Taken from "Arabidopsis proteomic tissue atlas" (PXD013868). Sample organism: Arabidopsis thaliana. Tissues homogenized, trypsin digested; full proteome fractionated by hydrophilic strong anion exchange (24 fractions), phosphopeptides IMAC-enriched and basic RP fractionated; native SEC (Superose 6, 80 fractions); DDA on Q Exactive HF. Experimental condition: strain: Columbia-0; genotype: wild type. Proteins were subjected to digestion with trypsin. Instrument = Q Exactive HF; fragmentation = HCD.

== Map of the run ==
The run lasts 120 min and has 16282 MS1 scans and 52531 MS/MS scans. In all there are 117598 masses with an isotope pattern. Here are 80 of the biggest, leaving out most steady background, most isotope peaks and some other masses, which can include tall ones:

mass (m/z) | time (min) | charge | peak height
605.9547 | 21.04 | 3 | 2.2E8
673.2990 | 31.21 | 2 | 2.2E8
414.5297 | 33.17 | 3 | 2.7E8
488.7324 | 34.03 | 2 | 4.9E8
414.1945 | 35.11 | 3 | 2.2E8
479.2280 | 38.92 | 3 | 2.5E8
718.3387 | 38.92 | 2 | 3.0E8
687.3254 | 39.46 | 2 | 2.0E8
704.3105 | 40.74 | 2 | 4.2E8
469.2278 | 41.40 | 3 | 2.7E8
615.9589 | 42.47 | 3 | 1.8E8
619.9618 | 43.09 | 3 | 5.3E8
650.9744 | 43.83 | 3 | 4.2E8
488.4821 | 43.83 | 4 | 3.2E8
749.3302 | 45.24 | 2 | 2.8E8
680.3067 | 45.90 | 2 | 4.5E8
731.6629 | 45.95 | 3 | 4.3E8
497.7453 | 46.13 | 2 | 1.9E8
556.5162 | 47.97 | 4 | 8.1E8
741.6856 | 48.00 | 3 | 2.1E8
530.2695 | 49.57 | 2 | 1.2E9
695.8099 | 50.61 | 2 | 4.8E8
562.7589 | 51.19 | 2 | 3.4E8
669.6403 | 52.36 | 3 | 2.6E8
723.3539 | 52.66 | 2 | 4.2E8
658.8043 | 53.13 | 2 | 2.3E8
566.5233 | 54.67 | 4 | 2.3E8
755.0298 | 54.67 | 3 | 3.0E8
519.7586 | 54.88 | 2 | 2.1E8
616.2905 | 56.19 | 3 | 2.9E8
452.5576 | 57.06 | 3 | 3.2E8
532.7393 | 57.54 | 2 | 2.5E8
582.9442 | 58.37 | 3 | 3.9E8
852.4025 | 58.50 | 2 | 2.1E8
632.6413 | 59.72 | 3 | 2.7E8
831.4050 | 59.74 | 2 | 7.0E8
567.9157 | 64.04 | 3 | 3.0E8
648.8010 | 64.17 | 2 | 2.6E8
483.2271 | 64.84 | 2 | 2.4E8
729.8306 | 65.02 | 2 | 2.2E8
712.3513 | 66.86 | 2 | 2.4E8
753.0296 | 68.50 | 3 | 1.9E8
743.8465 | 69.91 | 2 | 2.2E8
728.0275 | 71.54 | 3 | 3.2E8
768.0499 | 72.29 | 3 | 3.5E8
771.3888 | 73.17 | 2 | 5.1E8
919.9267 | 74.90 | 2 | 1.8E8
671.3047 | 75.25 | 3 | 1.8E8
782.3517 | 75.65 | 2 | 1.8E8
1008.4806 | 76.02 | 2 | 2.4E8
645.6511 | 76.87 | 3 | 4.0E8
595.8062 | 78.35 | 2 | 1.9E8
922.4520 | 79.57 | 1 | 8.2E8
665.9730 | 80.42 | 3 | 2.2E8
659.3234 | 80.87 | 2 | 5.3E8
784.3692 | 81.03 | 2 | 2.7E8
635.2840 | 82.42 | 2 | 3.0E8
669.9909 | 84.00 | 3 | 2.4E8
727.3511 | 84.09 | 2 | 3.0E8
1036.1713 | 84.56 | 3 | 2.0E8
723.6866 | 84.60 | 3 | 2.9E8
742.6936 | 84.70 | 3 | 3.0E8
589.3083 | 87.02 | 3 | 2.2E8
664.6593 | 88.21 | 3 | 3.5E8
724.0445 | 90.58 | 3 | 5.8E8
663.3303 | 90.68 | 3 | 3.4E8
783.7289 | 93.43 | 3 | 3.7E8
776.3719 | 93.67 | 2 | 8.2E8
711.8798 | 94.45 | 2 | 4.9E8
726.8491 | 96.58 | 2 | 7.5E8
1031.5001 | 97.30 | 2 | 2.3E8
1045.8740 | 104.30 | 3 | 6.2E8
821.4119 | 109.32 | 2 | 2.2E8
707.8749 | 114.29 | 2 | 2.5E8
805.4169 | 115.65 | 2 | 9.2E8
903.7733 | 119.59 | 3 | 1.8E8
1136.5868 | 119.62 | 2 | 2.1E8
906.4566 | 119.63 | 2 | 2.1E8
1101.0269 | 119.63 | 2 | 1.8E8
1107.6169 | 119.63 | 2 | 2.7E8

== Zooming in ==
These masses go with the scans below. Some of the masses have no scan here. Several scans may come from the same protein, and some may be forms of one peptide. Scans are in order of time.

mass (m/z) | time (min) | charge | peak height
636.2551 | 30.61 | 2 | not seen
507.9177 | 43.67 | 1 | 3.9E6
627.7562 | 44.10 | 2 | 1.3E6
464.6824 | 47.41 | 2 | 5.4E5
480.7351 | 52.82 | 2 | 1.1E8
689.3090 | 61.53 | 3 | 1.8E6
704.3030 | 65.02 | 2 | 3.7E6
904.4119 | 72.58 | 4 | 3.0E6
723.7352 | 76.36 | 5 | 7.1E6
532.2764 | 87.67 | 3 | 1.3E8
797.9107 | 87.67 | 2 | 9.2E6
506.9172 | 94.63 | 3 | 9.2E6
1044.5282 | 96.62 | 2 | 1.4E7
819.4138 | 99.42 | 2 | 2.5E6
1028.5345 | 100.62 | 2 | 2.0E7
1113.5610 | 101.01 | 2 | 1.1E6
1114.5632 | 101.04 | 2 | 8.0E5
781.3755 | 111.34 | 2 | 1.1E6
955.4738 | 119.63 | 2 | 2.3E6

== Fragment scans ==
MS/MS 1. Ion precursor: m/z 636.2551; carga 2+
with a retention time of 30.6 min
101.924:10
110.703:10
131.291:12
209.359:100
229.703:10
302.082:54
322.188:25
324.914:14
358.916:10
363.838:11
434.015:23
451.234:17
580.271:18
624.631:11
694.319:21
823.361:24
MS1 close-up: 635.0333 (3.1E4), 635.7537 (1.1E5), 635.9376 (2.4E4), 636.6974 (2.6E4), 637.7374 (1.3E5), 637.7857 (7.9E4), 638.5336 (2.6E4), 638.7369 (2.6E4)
Peaks accounted for: 322.188 [y2 +FR], 451.234 [y3 +E], 580.271 [y4 +E], 694.319 [y5 +N], 823.361 [y6 +E]
Best hit: GNEM(ox)ENEEFR with an M+1 precursor
Certainty: 99%
Competing matches: none in contention

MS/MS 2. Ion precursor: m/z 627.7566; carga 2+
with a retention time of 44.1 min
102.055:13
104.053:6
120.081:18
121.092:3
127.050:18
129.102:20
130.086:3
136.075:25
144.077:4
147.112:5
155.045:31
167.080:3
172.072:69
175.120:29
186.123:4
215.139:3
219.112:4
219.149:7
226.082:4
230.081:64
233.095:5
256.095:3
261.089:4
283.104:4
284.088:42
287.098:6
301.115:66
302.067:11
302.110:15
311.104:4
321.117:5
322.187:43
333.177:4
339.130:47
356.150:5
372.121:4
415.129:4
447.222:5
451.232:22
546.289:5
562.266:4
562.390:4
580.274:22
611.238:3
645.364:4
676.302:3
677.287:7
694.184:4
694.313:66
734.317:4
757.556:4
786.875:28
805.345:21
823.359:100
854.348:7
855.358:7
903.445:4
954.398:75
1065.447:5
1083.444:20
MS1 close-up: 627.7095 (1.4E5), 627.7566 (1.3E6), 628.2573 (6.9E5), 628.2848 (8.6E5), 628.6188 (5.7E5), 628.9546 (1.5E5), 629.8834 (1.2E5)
Peaks accounted for: 175.120 [y1 +R], 322.187 [y2 +F], 451.232 [y3 +E], 580.274 [y4 +E], 694.313 [y5 +N], 823.359 [y6 +E], 954.398 [y7 +M], 1083.444 [y8 +E], 172.072 [b2 +GN], 301.115 [b3 +E], 562.266 [y4-H2O], 676.302 [y5-H2O], 677.287 [y5-NH3], 805.345 [y6-H2O], 155.045 [b2-NH3], 283.104 [b3-H2O], 284.088 [b3-NH3], 415.129 [b4-NH3], 144.077 [a2], 233.095 [internal-EM-CO], 261.089 [internal-EM], 102.055 [Imm-E], 104.053 [Imm-M], 120.081 [Imm-F]
Best hit: GNEMENEEFR
Certainty: 99%
Competing matches: none in contention
Another precursor seems to contribute: YM(ox)PGKEEEEEVVNGEK (3+), giving 147.112 [y1], 311.104 [b2], 333.177 [y3], 447.222 [y4], 546.289 [y5], 903.445 [y8]

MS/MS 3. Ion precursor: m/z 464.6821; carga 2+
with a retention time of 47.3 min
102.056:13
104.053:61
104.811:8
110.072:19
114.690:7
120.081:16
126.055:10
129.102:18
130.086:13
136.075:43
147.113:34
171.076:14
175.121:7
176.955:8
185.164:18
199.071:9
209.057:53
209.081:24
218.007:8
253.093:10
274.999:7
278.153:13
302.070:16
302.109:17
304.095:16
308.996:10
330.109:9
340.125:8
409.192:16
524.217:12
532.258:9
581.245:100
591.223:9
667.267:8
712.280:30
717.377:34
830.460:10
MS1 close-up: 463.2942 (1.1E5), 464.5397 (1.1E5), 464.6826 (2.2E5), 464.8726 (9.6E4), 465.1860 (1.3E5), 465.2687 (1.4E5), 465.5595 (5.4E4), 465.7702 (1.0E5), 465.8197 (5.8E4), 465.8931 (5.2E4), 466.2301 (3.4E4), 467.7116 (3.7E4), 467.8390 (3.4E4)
Peaks accounted for: 147.113 [y1 +K], 278.153 [y2 +M], 409.192 [y3 +M], 524.217 [y4 +D], 581.245 [y5 +G], 712.280 [y6 +M], 129.102 [y1-H2O], 130.086 [y1-NH3], 199.071 [b2-H2O], 330.109 [b3-H2O], 102.056 [a1], 304.095 [internal-MGD], 104.053 [Imm-M]
Best hit: ESMGDMMK
Certainty: 99%
Competing matches: none in contention

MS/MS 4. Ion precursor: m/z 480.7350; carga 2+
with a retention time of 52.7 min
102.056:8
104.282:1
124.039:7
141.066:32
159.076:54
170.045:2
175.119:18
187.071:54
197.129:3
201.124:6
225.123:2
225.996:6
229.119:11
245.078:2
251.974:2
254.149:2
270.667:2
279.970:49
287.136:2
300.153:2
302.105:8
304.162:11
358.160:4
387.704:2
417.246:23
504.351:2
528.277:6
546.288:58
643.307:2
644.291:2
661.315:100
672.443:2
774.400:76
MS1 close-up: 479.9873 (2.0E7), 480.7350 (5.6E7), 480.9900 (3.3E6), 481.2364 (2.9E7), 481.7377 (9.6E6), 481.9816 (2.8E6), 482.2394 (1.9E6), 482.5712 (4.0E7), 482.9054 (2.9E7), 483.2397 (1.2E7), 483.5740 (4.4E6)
Peaks accounted for: 175.119 [y1 +R], 304.162 [y2 +E], 417.246 [y3 +L], 546.288 [y4 +E], 661.315 [y5 +D], 774.400 [y6 +L], 387.704 [y6++], 187.071 [b2 +GE], 300.153 [b3 +L], 287.136 [y2-NH3], 528.277 [y4-H2O], 643.307 [y5-H2O], 644.291 [y5-NH3], 159.076 [a2], 201.124 [internal-LD-CO], 229.119 [internal-LD], 245.078 [internal-DE], 358.160 [internal-ELD], 102.056 [Imm-E]
Best hit: GELDELER
Certainty: 99%
Competing matches: none in contention

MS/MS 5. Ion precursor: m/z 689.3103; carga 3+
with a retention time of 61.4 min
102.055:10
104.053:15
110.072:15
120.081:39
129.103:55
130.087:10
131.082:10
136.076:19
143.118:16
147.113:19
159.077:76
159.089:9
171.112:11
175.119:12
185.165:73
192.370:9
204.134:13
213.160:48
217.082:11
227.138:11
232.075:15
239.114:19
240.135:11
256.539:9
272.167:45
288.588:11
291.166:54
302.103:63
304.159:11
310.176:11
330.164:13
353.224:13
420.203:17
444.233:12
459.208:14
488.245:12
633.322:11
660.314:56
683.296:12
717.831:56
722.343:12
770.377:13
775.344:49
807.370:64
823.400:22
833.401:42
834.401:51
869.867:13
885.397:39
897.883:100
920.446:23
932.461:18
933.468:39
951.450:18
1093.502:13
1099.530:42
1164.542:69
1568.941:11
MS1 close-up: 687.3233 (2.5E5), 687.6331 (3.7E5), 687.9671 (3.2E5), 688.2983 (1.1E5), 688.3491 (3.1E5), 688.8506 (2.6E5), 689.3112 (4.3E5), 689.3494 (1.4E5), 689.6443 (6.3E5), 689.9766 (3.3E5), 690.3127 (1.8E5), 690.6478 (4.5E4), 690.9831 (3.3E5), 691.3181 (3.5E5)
Peaks accounted for: 147.113 [y1 +K], 204.134 [y2 +G], 291.166 [y3 +S], 420.203 [y4 +E], 633.322 [y6 +NV], 770.377 [y7 +H], 885.397 [y8 +D], 1099.530 [y10 +TI], 660.314 [y12++ +GY], 717.831 [y13++ +N(deam)], 775.344 [y14++ +D], 897.883 [y17++ +GGM], 159.077 [b2 +TG], 129.103 [y1-H2O], 130.087 [y1-NH3], 131.082 [a2], 683.296 [parent-H2O+++], 330.164 [internal-TID], 102.055 [Imm-E], 104.053 [Imm-M], 110.072 [Imm-H], 136.076 [Imm-Y]
Best hit: TGLGGMDN(deam)GYTIDHNVESGK
Certainty: 98%
Competing matches: none in contention

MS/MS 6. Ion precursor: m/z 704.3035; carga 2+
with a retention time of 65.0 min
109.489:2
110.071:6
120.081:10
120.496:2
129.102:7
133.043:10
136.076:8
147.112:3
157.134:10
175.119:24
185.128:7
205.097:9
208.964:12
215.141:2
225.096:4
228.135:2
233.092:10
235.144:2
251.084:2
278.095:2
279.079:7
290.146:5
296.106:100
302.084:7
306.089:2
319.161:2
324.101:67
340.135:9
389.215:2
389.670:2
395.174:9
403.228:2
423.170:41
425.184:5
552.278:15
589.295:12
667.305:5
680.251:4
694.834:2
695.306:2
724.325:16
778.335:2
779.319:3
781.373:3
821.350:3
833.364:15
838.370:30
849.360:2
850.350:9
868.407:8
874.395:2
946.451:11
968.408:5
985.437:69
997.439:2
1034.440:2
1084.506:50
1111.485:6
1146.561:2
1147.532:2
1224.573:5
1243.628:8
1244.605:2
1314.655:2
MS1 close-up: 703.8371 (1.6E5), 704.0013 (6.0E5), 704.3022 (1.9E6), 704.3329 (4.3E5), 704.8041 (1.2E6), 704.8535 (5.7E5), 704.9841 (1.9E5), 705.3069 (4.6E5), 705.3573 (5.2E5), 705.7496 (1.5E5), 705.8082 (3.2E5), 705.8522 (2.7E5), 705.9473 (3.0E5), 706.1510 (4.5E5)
Peaks accounted for: 175.119 [y1 +R], 290.146 [y2 +D], 389.215 [y3 +V], 552.278 [y4 +Y], 667.305 [y5 +D], 724.325 [y6 +G], 838.370 [y7 +N], 985.437 [y8 +F], 1084.506 [y9 +V], 324.101 [b2 +C(cam)Y], 423.170 [b3 +V], 821.350 [y7-NH3], 968.408 [y8-NH3], 306.089 [b2-H2O], 133.043 [a1], 296.106 [a2], 395.174 [a3], 120.081 [Imm-F], 136.076 [Imm-Y]
Best hit: C(cam)YVFNGDYVDR
Certainty: 99%
Competing matches: none in contention

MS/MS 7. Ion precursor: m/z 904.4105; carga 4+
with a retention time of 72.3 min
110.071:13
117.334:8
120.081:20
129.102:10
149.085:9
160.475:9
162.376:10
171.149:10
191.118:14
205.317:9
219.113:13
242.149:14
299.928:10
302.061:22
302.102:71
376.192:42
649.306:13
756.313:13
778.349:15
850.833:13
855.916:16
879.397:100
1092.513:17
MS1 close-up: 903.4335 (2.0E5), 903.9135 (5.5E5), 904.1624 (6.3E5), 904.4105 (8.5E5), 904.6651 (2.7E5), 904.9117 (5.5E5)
Peaks accounted for: 376.192 [y4], 649.306 [y6 +C(cam)I], 778.349 [y7 +E], 879.397 [y8 +T], 1092.513 [y10 +NV], 219.113 [b2 +AF], 191.118 [a2], 110.071 [Imm-H], 120.081 [Imm-F]
Best hit: AFFDVHEQEGSHPGGIHLEM(ox)TGQNVTEC(cam)IGGSR with an M+2 precursor
Certainty: 45%
Competing matches: none in contention

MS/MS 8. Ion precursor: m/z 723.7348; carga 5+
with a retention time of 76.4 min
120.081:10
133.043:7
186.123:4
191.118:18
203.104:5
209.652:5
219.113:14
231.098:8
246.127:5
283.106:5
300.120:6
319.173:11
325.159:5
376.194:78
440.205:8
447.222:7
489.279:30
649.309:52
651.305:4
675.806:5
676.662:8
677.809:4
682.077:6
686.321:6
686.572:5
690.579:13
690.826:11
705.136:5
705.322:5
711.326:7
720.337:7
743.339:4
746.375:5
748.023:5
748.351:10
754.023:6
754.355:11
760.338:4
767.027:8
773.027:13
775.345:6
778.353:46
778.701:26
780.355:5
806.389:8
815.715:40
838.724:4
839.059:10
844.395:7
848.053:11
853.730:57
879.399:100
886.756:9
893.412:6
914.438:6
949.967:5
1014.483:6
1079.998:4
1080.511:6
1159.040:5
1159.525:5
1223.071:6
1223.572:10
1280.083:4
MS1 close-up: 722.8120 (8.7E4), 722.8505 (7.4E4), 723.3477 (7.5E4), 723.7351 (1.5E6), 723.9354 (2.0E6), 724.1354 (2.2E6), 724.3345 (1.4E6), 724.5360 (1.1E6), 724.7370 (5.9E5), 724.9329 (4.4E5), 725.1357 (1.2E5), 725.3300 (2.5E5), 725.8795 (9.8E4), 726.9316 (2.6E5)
Peaks accounted for: 319.173 [y3 +GSR], 376.194 [y4 +G], 489.279 [y5 +I], 649.309 [y6 +C(cam)], 325.159 [y6++], 778.353 [y7 +E], 879.399 [y8 +T], 440.205 [y8++], 219.113 [b2 +AF], 760.338 [y7-H2O], 1159.525 [b21-H2O++], 191.118 [a2], 203.104 [internal-TE-CO], 231.098 [internal-TE], 120.081 [Imm-F], 133.043 [Imm-C(cam)]
Best hit: AFFDVHEQEGSHPGGIHLEM(ox)TGQNVTEC(cam)IGGSR with an M+2 precursor
Certainty: 80%
Competing matches: none in contention

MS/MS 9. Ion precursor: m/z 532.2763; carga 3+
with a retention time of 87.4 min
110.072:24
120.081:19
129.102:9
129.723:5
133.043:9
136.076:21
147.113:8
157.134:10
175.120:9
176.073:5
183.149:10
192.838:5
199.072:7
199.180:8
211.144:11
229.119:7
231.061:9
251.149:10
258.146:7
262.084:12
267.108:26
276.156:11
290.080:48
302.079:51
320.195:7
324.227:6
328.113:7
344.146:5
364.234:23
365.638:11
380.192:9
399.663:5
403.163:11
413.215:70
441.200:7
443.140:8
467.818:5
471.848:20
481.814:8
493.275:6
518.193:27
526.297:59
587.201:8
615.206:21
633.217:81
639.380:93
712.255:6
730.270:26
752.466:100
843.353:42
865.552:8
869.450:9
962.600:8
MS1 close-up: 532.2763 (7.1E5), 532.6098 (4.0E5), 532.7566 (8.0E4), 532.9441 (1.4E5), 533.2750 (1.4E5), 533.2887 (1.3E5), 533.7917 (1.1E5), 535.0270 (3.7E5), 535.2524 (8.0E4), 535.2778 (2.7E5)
Peaks accounted for: 147.113 [y1 +K], 276.156 [y2 +E], 413.215 [y3 +H], 526.297 [y4 +I], 639.380 [y5 +L], 320.195 [y5++], 752.466 [y6 +I], 865.552 [y7 +L], 962.600 [y8 +P], 290.080 [b2 +C(cam)E], 403.163 [b3 +L], 518.193 [b4 +D], 633.217 [b5 +D], 730.270 [b6 +P], 843.353 [b7 +L], 129.102 [y1-H2O], 258.146 [y2-H2O], 615.206 [b5-H2O], 712.255 [b6-H2O], 133.043 [a1], 262.084 [a2], 183.149 [internal-PL-CO], 211.144 [internal-PL], 229.119 [internal-LD], 231.061 [internal-DD], 251.149 [internal-IH], 267.108 [internal-HE], 324.227 [internal-PLI], 328.113 [internal-DDP], 344.146 [internal-LDD], 364.234 [internal-LIH], 380.192 [internal-IHE], 441.200 [internal-LDDP], 493.275 [internal-LIHE], 110.072 [Imm-H]
Best hit: C(cam)ELDDPLILIHEK
Certainty: 99%
Competing matches: none in contention

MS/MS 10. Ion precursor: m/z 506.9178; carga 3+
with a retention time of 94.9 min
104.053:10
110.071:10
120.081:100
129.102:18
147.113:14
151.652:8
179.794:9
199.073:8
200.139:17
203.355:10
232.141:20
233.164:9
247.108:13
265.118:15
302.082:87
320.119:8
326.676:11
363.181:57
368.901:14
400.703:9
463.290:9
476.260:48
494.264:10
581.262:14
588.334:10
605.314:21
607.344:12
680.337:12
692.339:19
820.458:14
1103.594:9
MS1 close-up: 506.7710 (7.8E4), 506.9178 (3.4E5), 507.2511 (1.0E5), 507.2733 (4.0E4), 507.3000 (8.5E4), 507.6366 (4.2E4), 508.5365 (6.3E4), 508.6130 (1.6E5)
Peaks accounted for: 232.141 [y2 +GR], 363.181 [y3 +M], 476.260 [y4 +L], 605.314 [y5 +E], 692.339 [y6 +S], 581.262 [b6], 680.337 [b7 +V], 104.053 [Imm-M], 110.071 [Imm-H], 120.081 [Imm-F]
Best hit: GGSLHEVFSELMGR
Certainty: 99%
Competing matches: none in contention

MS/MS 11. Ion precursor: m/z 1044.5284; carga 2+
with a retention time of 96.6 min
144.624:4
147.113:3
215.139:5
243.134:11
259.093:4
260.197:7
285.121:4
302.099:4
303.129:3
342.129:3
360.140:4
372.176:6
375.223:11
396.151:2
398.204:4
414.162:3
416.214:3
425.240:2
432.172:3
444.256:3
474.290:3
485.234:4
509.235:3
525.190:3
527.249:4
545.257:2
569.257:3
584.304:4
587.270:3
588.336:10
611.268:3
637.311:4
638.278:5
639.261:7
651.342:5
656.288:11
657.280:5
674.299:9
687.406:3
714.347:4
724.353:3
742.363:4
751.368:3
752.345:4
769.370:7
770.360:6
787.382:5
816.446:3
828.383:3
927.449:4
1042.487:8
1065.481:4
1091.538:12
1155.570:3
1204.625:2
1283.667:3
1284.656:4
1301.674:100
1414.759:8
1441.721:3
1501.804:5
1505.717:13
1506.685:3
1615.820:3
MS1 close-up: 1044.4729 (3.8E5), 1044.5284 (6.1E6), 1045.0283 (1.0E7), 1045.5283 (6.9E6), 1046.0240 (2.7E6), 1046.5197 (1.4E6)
Peaks accounted for: 147.113 [y1 +K], 260.197 [y2 +L], 375.223 [y3 +D], 474.290 [y4 +V], 588.336 [y5 +N], 687.406 [y6 +V], 816.446 [y7 +E], 1091.538 [y9 +GW(diox)], 1204.625 [y10 +L], 1301.674 [y11 +P], 651.342 [y11++], 1414.759 [y12 +L], 1501.804 [y13 +S], 1615.820 [y14 +N], 243.134 [b2 +IE], 372.176 [b3 +E], 587.270 [b5 +TN], 674.299 [b6 +S], 787.382 [b7 +L], 1283.667 [y11-H2O], 1284.656 [y11-NH3], 569.257 [b5-H2O], 656.288 [b6-H2O], 657.280 [b6-NH3], 769.370 [b7-H2O], 770.360 [b7-NH3], 215.139 [a2], 259.093 [internal-EE], 285.121 [internal-TNS-H2O], 303.129 [internal-TNS], 342.129 [internal-EET-H2O], 360.140 [internal-EET], 416.214 [internal-TNSL], 432.172 [internal-ETNS], 714.347 [internal-PLGW(diox)EV]
Best hit: IEETNSLPLGW(diox)EVNVDLK
Certainty: 90%
Competing matches: none in contention

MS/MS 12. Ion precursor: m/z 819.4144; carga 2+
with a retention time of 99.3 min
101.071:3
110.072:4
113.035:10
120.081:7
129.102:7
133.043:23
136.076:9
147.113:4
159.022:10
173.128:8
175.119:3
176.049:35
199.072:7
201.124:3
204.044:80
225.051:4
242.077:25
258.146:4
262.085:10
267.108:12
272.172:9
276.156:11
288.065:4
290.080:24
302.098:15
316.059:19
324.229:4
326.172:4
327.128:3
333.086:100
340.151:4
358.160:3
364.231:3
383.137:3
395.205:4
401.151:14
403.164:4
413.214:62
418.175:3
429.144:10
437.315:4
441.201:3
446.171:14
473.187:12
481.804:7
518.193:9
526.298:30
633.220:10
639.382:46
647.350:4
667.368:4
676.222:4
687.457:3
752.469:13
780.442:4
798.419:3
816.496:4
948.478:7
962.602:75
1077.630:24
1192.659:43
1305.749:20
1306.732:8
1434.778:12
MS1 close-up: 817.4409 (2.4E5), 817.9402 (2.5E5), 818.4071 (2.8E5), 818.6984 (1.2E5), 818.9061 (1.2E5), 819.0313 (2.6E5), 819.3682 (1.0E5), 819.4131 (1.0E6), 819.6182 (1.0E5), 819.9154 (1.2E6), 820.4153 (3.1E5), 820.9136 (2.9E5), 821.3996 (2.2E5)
Relative to scan 9, this peptide measures about 43.01 Da heavier. The peaks in common include that scan's y1, y2, y3, y4, y5, y6 and y8. Shifted by that mass: that scan's b2 to 333.086, b3 to 446.171, b5 to 676.222.
Peaks accounted for: 147.113 [y1 +K], 276.156 [y2 +E], 413.214 [y3 +H], 526.298 [y4 +I], 639.382 [y5 +L], 752.469 [y6 +I], 962.602 [y8 +PL], 481.804 [y8++], 1077.630 [y9 +D], 1192.659 [y10 +D], 1305.749 [y11 +L], 1434.778 [y12 +E], 204.044 [b1 +(carb)-C(cam)], 333.086 [b2 +E], 446.171 [b3 +L], 676.222 [b5 +DD], 129.102 [y1-H2O], 258.146 [y2-H2O], 395.205 [y3-H2O], 176.049 [a1], 418.175 [a3], 267.108 [internal-HE], 324.229 [internal-PLI], 326.172 [internal-DPL], 340.151 [internal-ELD-H2O], 358.160 [internal-ELD], 364.231 [internal-LIH], 437.315 [internal-PLIL], 441.201 [internal-LDDP], 473.187 [internal-ELDD], 687.457 [internal-PLILIH], 110.072 [Imm-H], 133.043 [Imm-C(cam)]
Best hit: (carb)-C(cam)ELDDPLILIHEK
Certainty: 90%
Competing matches: none in contention

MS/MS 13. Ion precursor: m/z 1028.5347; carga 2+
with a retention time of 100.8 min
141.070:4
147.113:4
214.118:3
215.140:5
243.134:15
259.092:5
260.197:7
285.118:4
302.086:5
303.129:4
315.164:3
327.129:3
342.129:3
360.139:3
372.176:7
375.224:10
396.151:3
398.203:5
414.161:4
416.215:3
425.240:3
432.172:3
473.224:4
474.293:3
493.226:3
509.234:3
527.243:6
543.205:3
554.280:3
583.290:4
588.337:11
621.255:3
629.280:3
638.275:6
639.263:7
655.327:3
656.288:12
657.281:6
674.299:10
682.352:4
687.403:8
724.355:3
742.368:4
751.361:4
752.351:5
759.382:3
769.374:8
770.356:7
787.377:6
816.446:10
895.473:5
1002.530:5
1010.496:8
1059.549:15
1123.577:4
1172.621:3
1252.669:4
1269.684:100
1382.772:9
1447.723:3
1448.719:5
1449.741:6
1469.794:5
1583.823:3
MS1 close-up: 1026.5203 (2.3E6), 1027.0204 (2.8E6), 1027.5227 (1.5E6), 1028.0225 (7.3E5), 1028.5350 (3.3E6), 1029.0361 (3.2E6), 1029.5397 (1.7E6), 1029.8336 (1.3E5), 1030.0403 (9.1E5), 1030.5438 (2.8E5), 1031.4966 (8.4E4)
Relative to scan 11, this peptide measures about 31.99 Da lighter. The peaks in common include scan 11's b7, y1, y2, y3, y4, y5, y6 and y7. Moved by the same mass: that scan's y9 to 1059.549, y10 to 1172.621, y11 to 1269.684, y12 to 1382.772, y13 to 1469.794.
Peaks accounted for: 147.113 [y1 +K], 260.197 [y2 +L], 375.224 [y3 +D], 474.293 [y4 +V], 588.337 [y5 +N], 687.403 [y6 +V], 816.446 [y7 +E], 1002.530 [y8 +W], 1059.549 [y9 +G], 1172.621 [y10 +L], 1269.684 [y11 +P], 1382.772 [y12 +L], 1469.794 [y13 +S], 243.134 [b2 +IE], 372.176 [b3 +E], 473.224 [b4 +T], 674.299 [b6 +NS], 787.377 [b7 +L], 1252.669 [y11-NH3], 656.288 [b6-H2O], 769.374 [b7-H2O], 770.356 [b7-NH3], 215.140 [a2], 214.118 [internal-VN], 259.092 [internal-EE], 285.118 [internal-TNS-H2O], 303.129 [internal-TNS], 315.164 [internal-NSL], 342.129 [internal-EET-H2O], 360.139 [internal-EET], 416.215 [internal-TNSL], 432.172 [internal-ETNS], 583.290 [internal-PLGWE], 682.352 [internal-PLGWEV]
Best hit: IEETNSLPLGWEVNVDLK
Certainty: 99%
Competing matches: none in contention

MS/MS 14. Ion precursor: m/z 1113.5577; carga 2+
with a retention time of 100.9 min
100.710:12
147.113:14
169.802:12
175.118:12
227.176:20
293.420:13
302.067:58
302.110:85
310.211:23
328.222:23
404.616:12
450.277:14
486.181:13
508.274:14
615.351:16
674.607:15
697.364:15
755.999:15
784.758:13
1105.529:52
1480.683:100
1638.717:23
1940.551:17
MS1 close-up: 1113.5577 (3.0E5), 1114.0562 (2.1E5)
Peaks accounted for: 175.118 [y1 +R], 1105.529 [y9], 1480.683 [y12 +PDY], 1638.717 [y14 +SA], 227.176 [b2 +LI], 328.222 [b3 +T], 310.211 [b3-H2O]
Best hit: LITIFSAPDYPQFQATEER
Certainty: 90%
Competing matches: none in contention

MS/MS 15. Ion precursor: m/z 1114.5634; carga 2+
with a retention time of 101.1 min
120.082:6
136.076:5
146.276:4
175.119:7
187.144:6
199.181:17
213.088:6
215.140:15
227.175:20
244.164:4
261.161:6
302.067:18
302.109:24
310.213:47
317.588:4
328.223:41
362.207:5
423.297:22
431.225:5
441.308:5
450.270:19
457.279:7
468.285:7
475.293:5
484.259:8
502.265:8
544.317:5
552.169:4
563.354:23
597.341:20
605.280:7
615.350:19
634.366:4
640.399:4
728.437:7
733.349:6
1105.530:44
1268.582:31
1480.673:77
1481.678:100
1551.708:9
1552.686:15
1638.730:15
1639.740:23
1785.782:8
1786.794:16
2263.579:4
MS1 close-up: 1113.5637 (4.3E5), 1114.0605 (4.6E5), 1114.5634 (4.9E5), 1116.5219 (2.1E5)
Peaks accounted for: 175.119 [y1 +R], 605.280 [y5], 733.349 [y6 +Q], 1105.530 [y9 +PQF], 1268.582 [y10 +Y], 1480.673 [y12 +PD], 1551.708 [y13 +A], 1638.730 [y14 +S], 1785.782 [y15 +F], 227.175 [b2 +LI], 328.223 [b3 +T], 441.308 [b4 +I], 310.213 [b3-H2O], 423.297 [b4-H2O], 728.437 [b7-H2O], 199.181 [a2], 187.144 [internal-IT-CO], 213.088 [internal-PD], 215.140 [internal-IT], 261.161 [internal-IF], 362.207 [internal-TIF], 475.293 [internal-ITIF], 120.082 [Imm-F], 136.076 [Imm-Y], 1481.678 [y12 isotope], 1639.740 [y14 isotope], 1786.794 [y15 isotope]
Best hit: LITIFSAPDYPQFQATEER with an M+2 precursor
Certainty: 99%
Competing matches: none in contention

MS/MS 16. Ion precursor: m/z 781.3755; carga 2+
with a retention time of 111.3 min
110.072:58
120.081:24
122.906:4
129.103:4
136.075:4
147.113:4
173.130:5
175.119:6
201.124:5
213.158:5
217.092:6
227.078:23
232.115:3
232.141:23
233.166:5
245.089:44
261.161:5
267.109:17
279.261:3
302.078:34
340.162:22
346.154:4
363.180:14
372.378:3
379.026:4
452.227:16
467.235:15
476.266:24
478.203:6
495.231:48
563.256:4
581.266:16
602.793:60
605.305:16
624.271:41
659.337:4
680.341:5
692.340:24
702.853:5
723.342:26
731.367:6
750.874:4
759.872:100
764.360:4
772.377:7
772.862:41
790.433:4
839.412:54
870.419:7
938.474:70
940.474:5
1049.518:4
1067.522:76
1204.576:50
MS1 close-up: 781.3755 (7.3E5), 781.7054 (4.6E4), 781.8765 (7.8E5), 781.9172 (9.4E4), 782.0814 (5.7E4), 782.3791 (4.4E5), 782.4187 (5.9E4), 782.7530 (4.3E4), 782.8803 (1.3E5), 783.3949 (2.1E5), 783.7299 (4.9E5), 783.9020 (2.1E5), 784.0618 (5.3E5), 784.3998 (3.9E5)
Against scan 10, the neutral mass is about 43.00 Da heavier. The peaks in common include scan 10's y2, y3, y4, y5 and y6. Moved by the same mass: scan 10's b6 to 624.271, b7 to 723.342.
Peaks accounted for: 175.119 [y1 +R], 232.141 [y2 +G], 363.180 [y3 +M], 476.266 [y4 +L], 605.305 [y5 +E], 692.340 [y6 +S], 839.412 [y7 +F], 938.474 [y8 +V], 1067.522 [y9 +E], 1204.576 [y10 +H], 602.793 [y10++], 659.337 [y11++ +L], 702.853 [y12++ +S], 731.367 [y13++ +G], 245.089 [b3 +(carb)-GGS], 495.231 [b5 +LH], 624.271 [b6 +E], 723.342 [b7 +V], 870.419 [b8 +F], 346.154 [y3-NH3], 1049.518 [y9-H2O], 227.078 [b3-H2O], 340.162 [b4-H2O], 217.092 [a3], 467.235 [a5], 772.377 [parent-H2O++], 772.862 [parent-NH3++], 173.130 [internal-SL-CO], 201.124 [internal-SL], 267.109 [internal-HE], 110.072 [Imm-H], 120.081 [Imm-F]
Best hit: (carb)-GGSLHEVFSELMGR
Certainty: 90%
Competing matches: none in contention

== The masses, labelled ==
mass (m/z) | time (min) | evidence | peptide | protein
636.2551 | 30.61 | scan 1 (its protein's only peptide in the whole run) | GNEM(ox)ENEEFR with an M+1 precursor | SCC4 (rests on one peptide)
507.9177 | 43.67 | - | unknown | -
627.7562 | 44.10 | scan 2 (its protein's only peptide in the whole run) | GNEMENEEFR | SCC4 (rests on one peptide)
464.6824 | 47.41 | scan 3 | ESMGDMMK | VHA-D
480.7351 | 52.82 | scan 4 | GELDELER | VHA-D
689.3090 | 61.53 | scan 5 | TGLGGMDN(deam)GYTIDHNVESGK | PP7
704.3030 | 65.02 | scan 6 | C(cam)YVFNGDYVDR | PP7
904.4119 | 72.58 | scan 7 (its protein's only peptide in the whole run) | AFFDVHEQEGSHPGGIHLEM(ox)TGQNVTEC(cam)IGGSR with an M+2 precursor (only a guess) | Phospho-2-dehydro-3-deoxyheptonate aldolase (Q9SK84), if the peptide is right (rests on one peptide)
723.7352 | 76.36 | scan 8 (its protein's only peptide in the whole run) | AFFDVHEQEGSHPGGIHLEM(ox)TGQNVTEC(cam)IGGSR with an M+2 precursor (uncertain) | Phospho-2-dehydro-3-deoxyheptonate aldolase (Q9SK84), if the peptide is right (rests on one peptide)
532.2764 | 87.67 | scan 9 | C(cam)ELDDPLILIHEK | CPN60
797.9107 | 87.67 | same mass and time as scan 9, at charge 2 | C(cam)ELDDPLILIHEK | CPN60
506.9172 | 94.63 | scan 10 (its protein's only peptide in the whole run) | GGSLHEVFSELMGR | E1 ALPHA (rests on one peptide)
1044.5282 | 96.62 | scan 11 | IEETNSLPLGW(diox)EVNVDLK | TRAF-like family protein (A0A1P8BA53)
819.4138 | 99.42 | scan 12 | (carb)-C(cam)ELDDPLILIHEK | CPN60
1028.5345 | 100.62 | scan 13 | IEETNSLPLGWEVNVDLK | TRAF-like family protein (A0A1P8BA53)
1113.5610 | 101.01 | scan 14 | LITIFSAPDYPQFQATEER | PP7
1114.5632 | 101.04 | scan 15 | LITIFSAPDYPQFQATEER with an M+2 precursor | PP7
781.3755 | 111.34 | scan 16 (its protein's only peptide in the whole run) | (carb)-GGSLHEVFSELMGR | E1 ALPHA (rests on one peptide)
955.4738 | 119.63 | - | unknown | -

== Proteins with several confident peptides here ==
- Scans 3 and 4: 2 peptides of V-type proton ATPase subunit D (VHA-D, Q9XGM1). These scans cover residues 57-64 and 191-198 of its 261 residues.
- Scans 5, 6, 14 and 15: 3 peptides of Serine/threonine-protein phosphatase 7 (PP7, Q9FN02). These scans cover residues 107-117 and 313-351 of its 413 residues.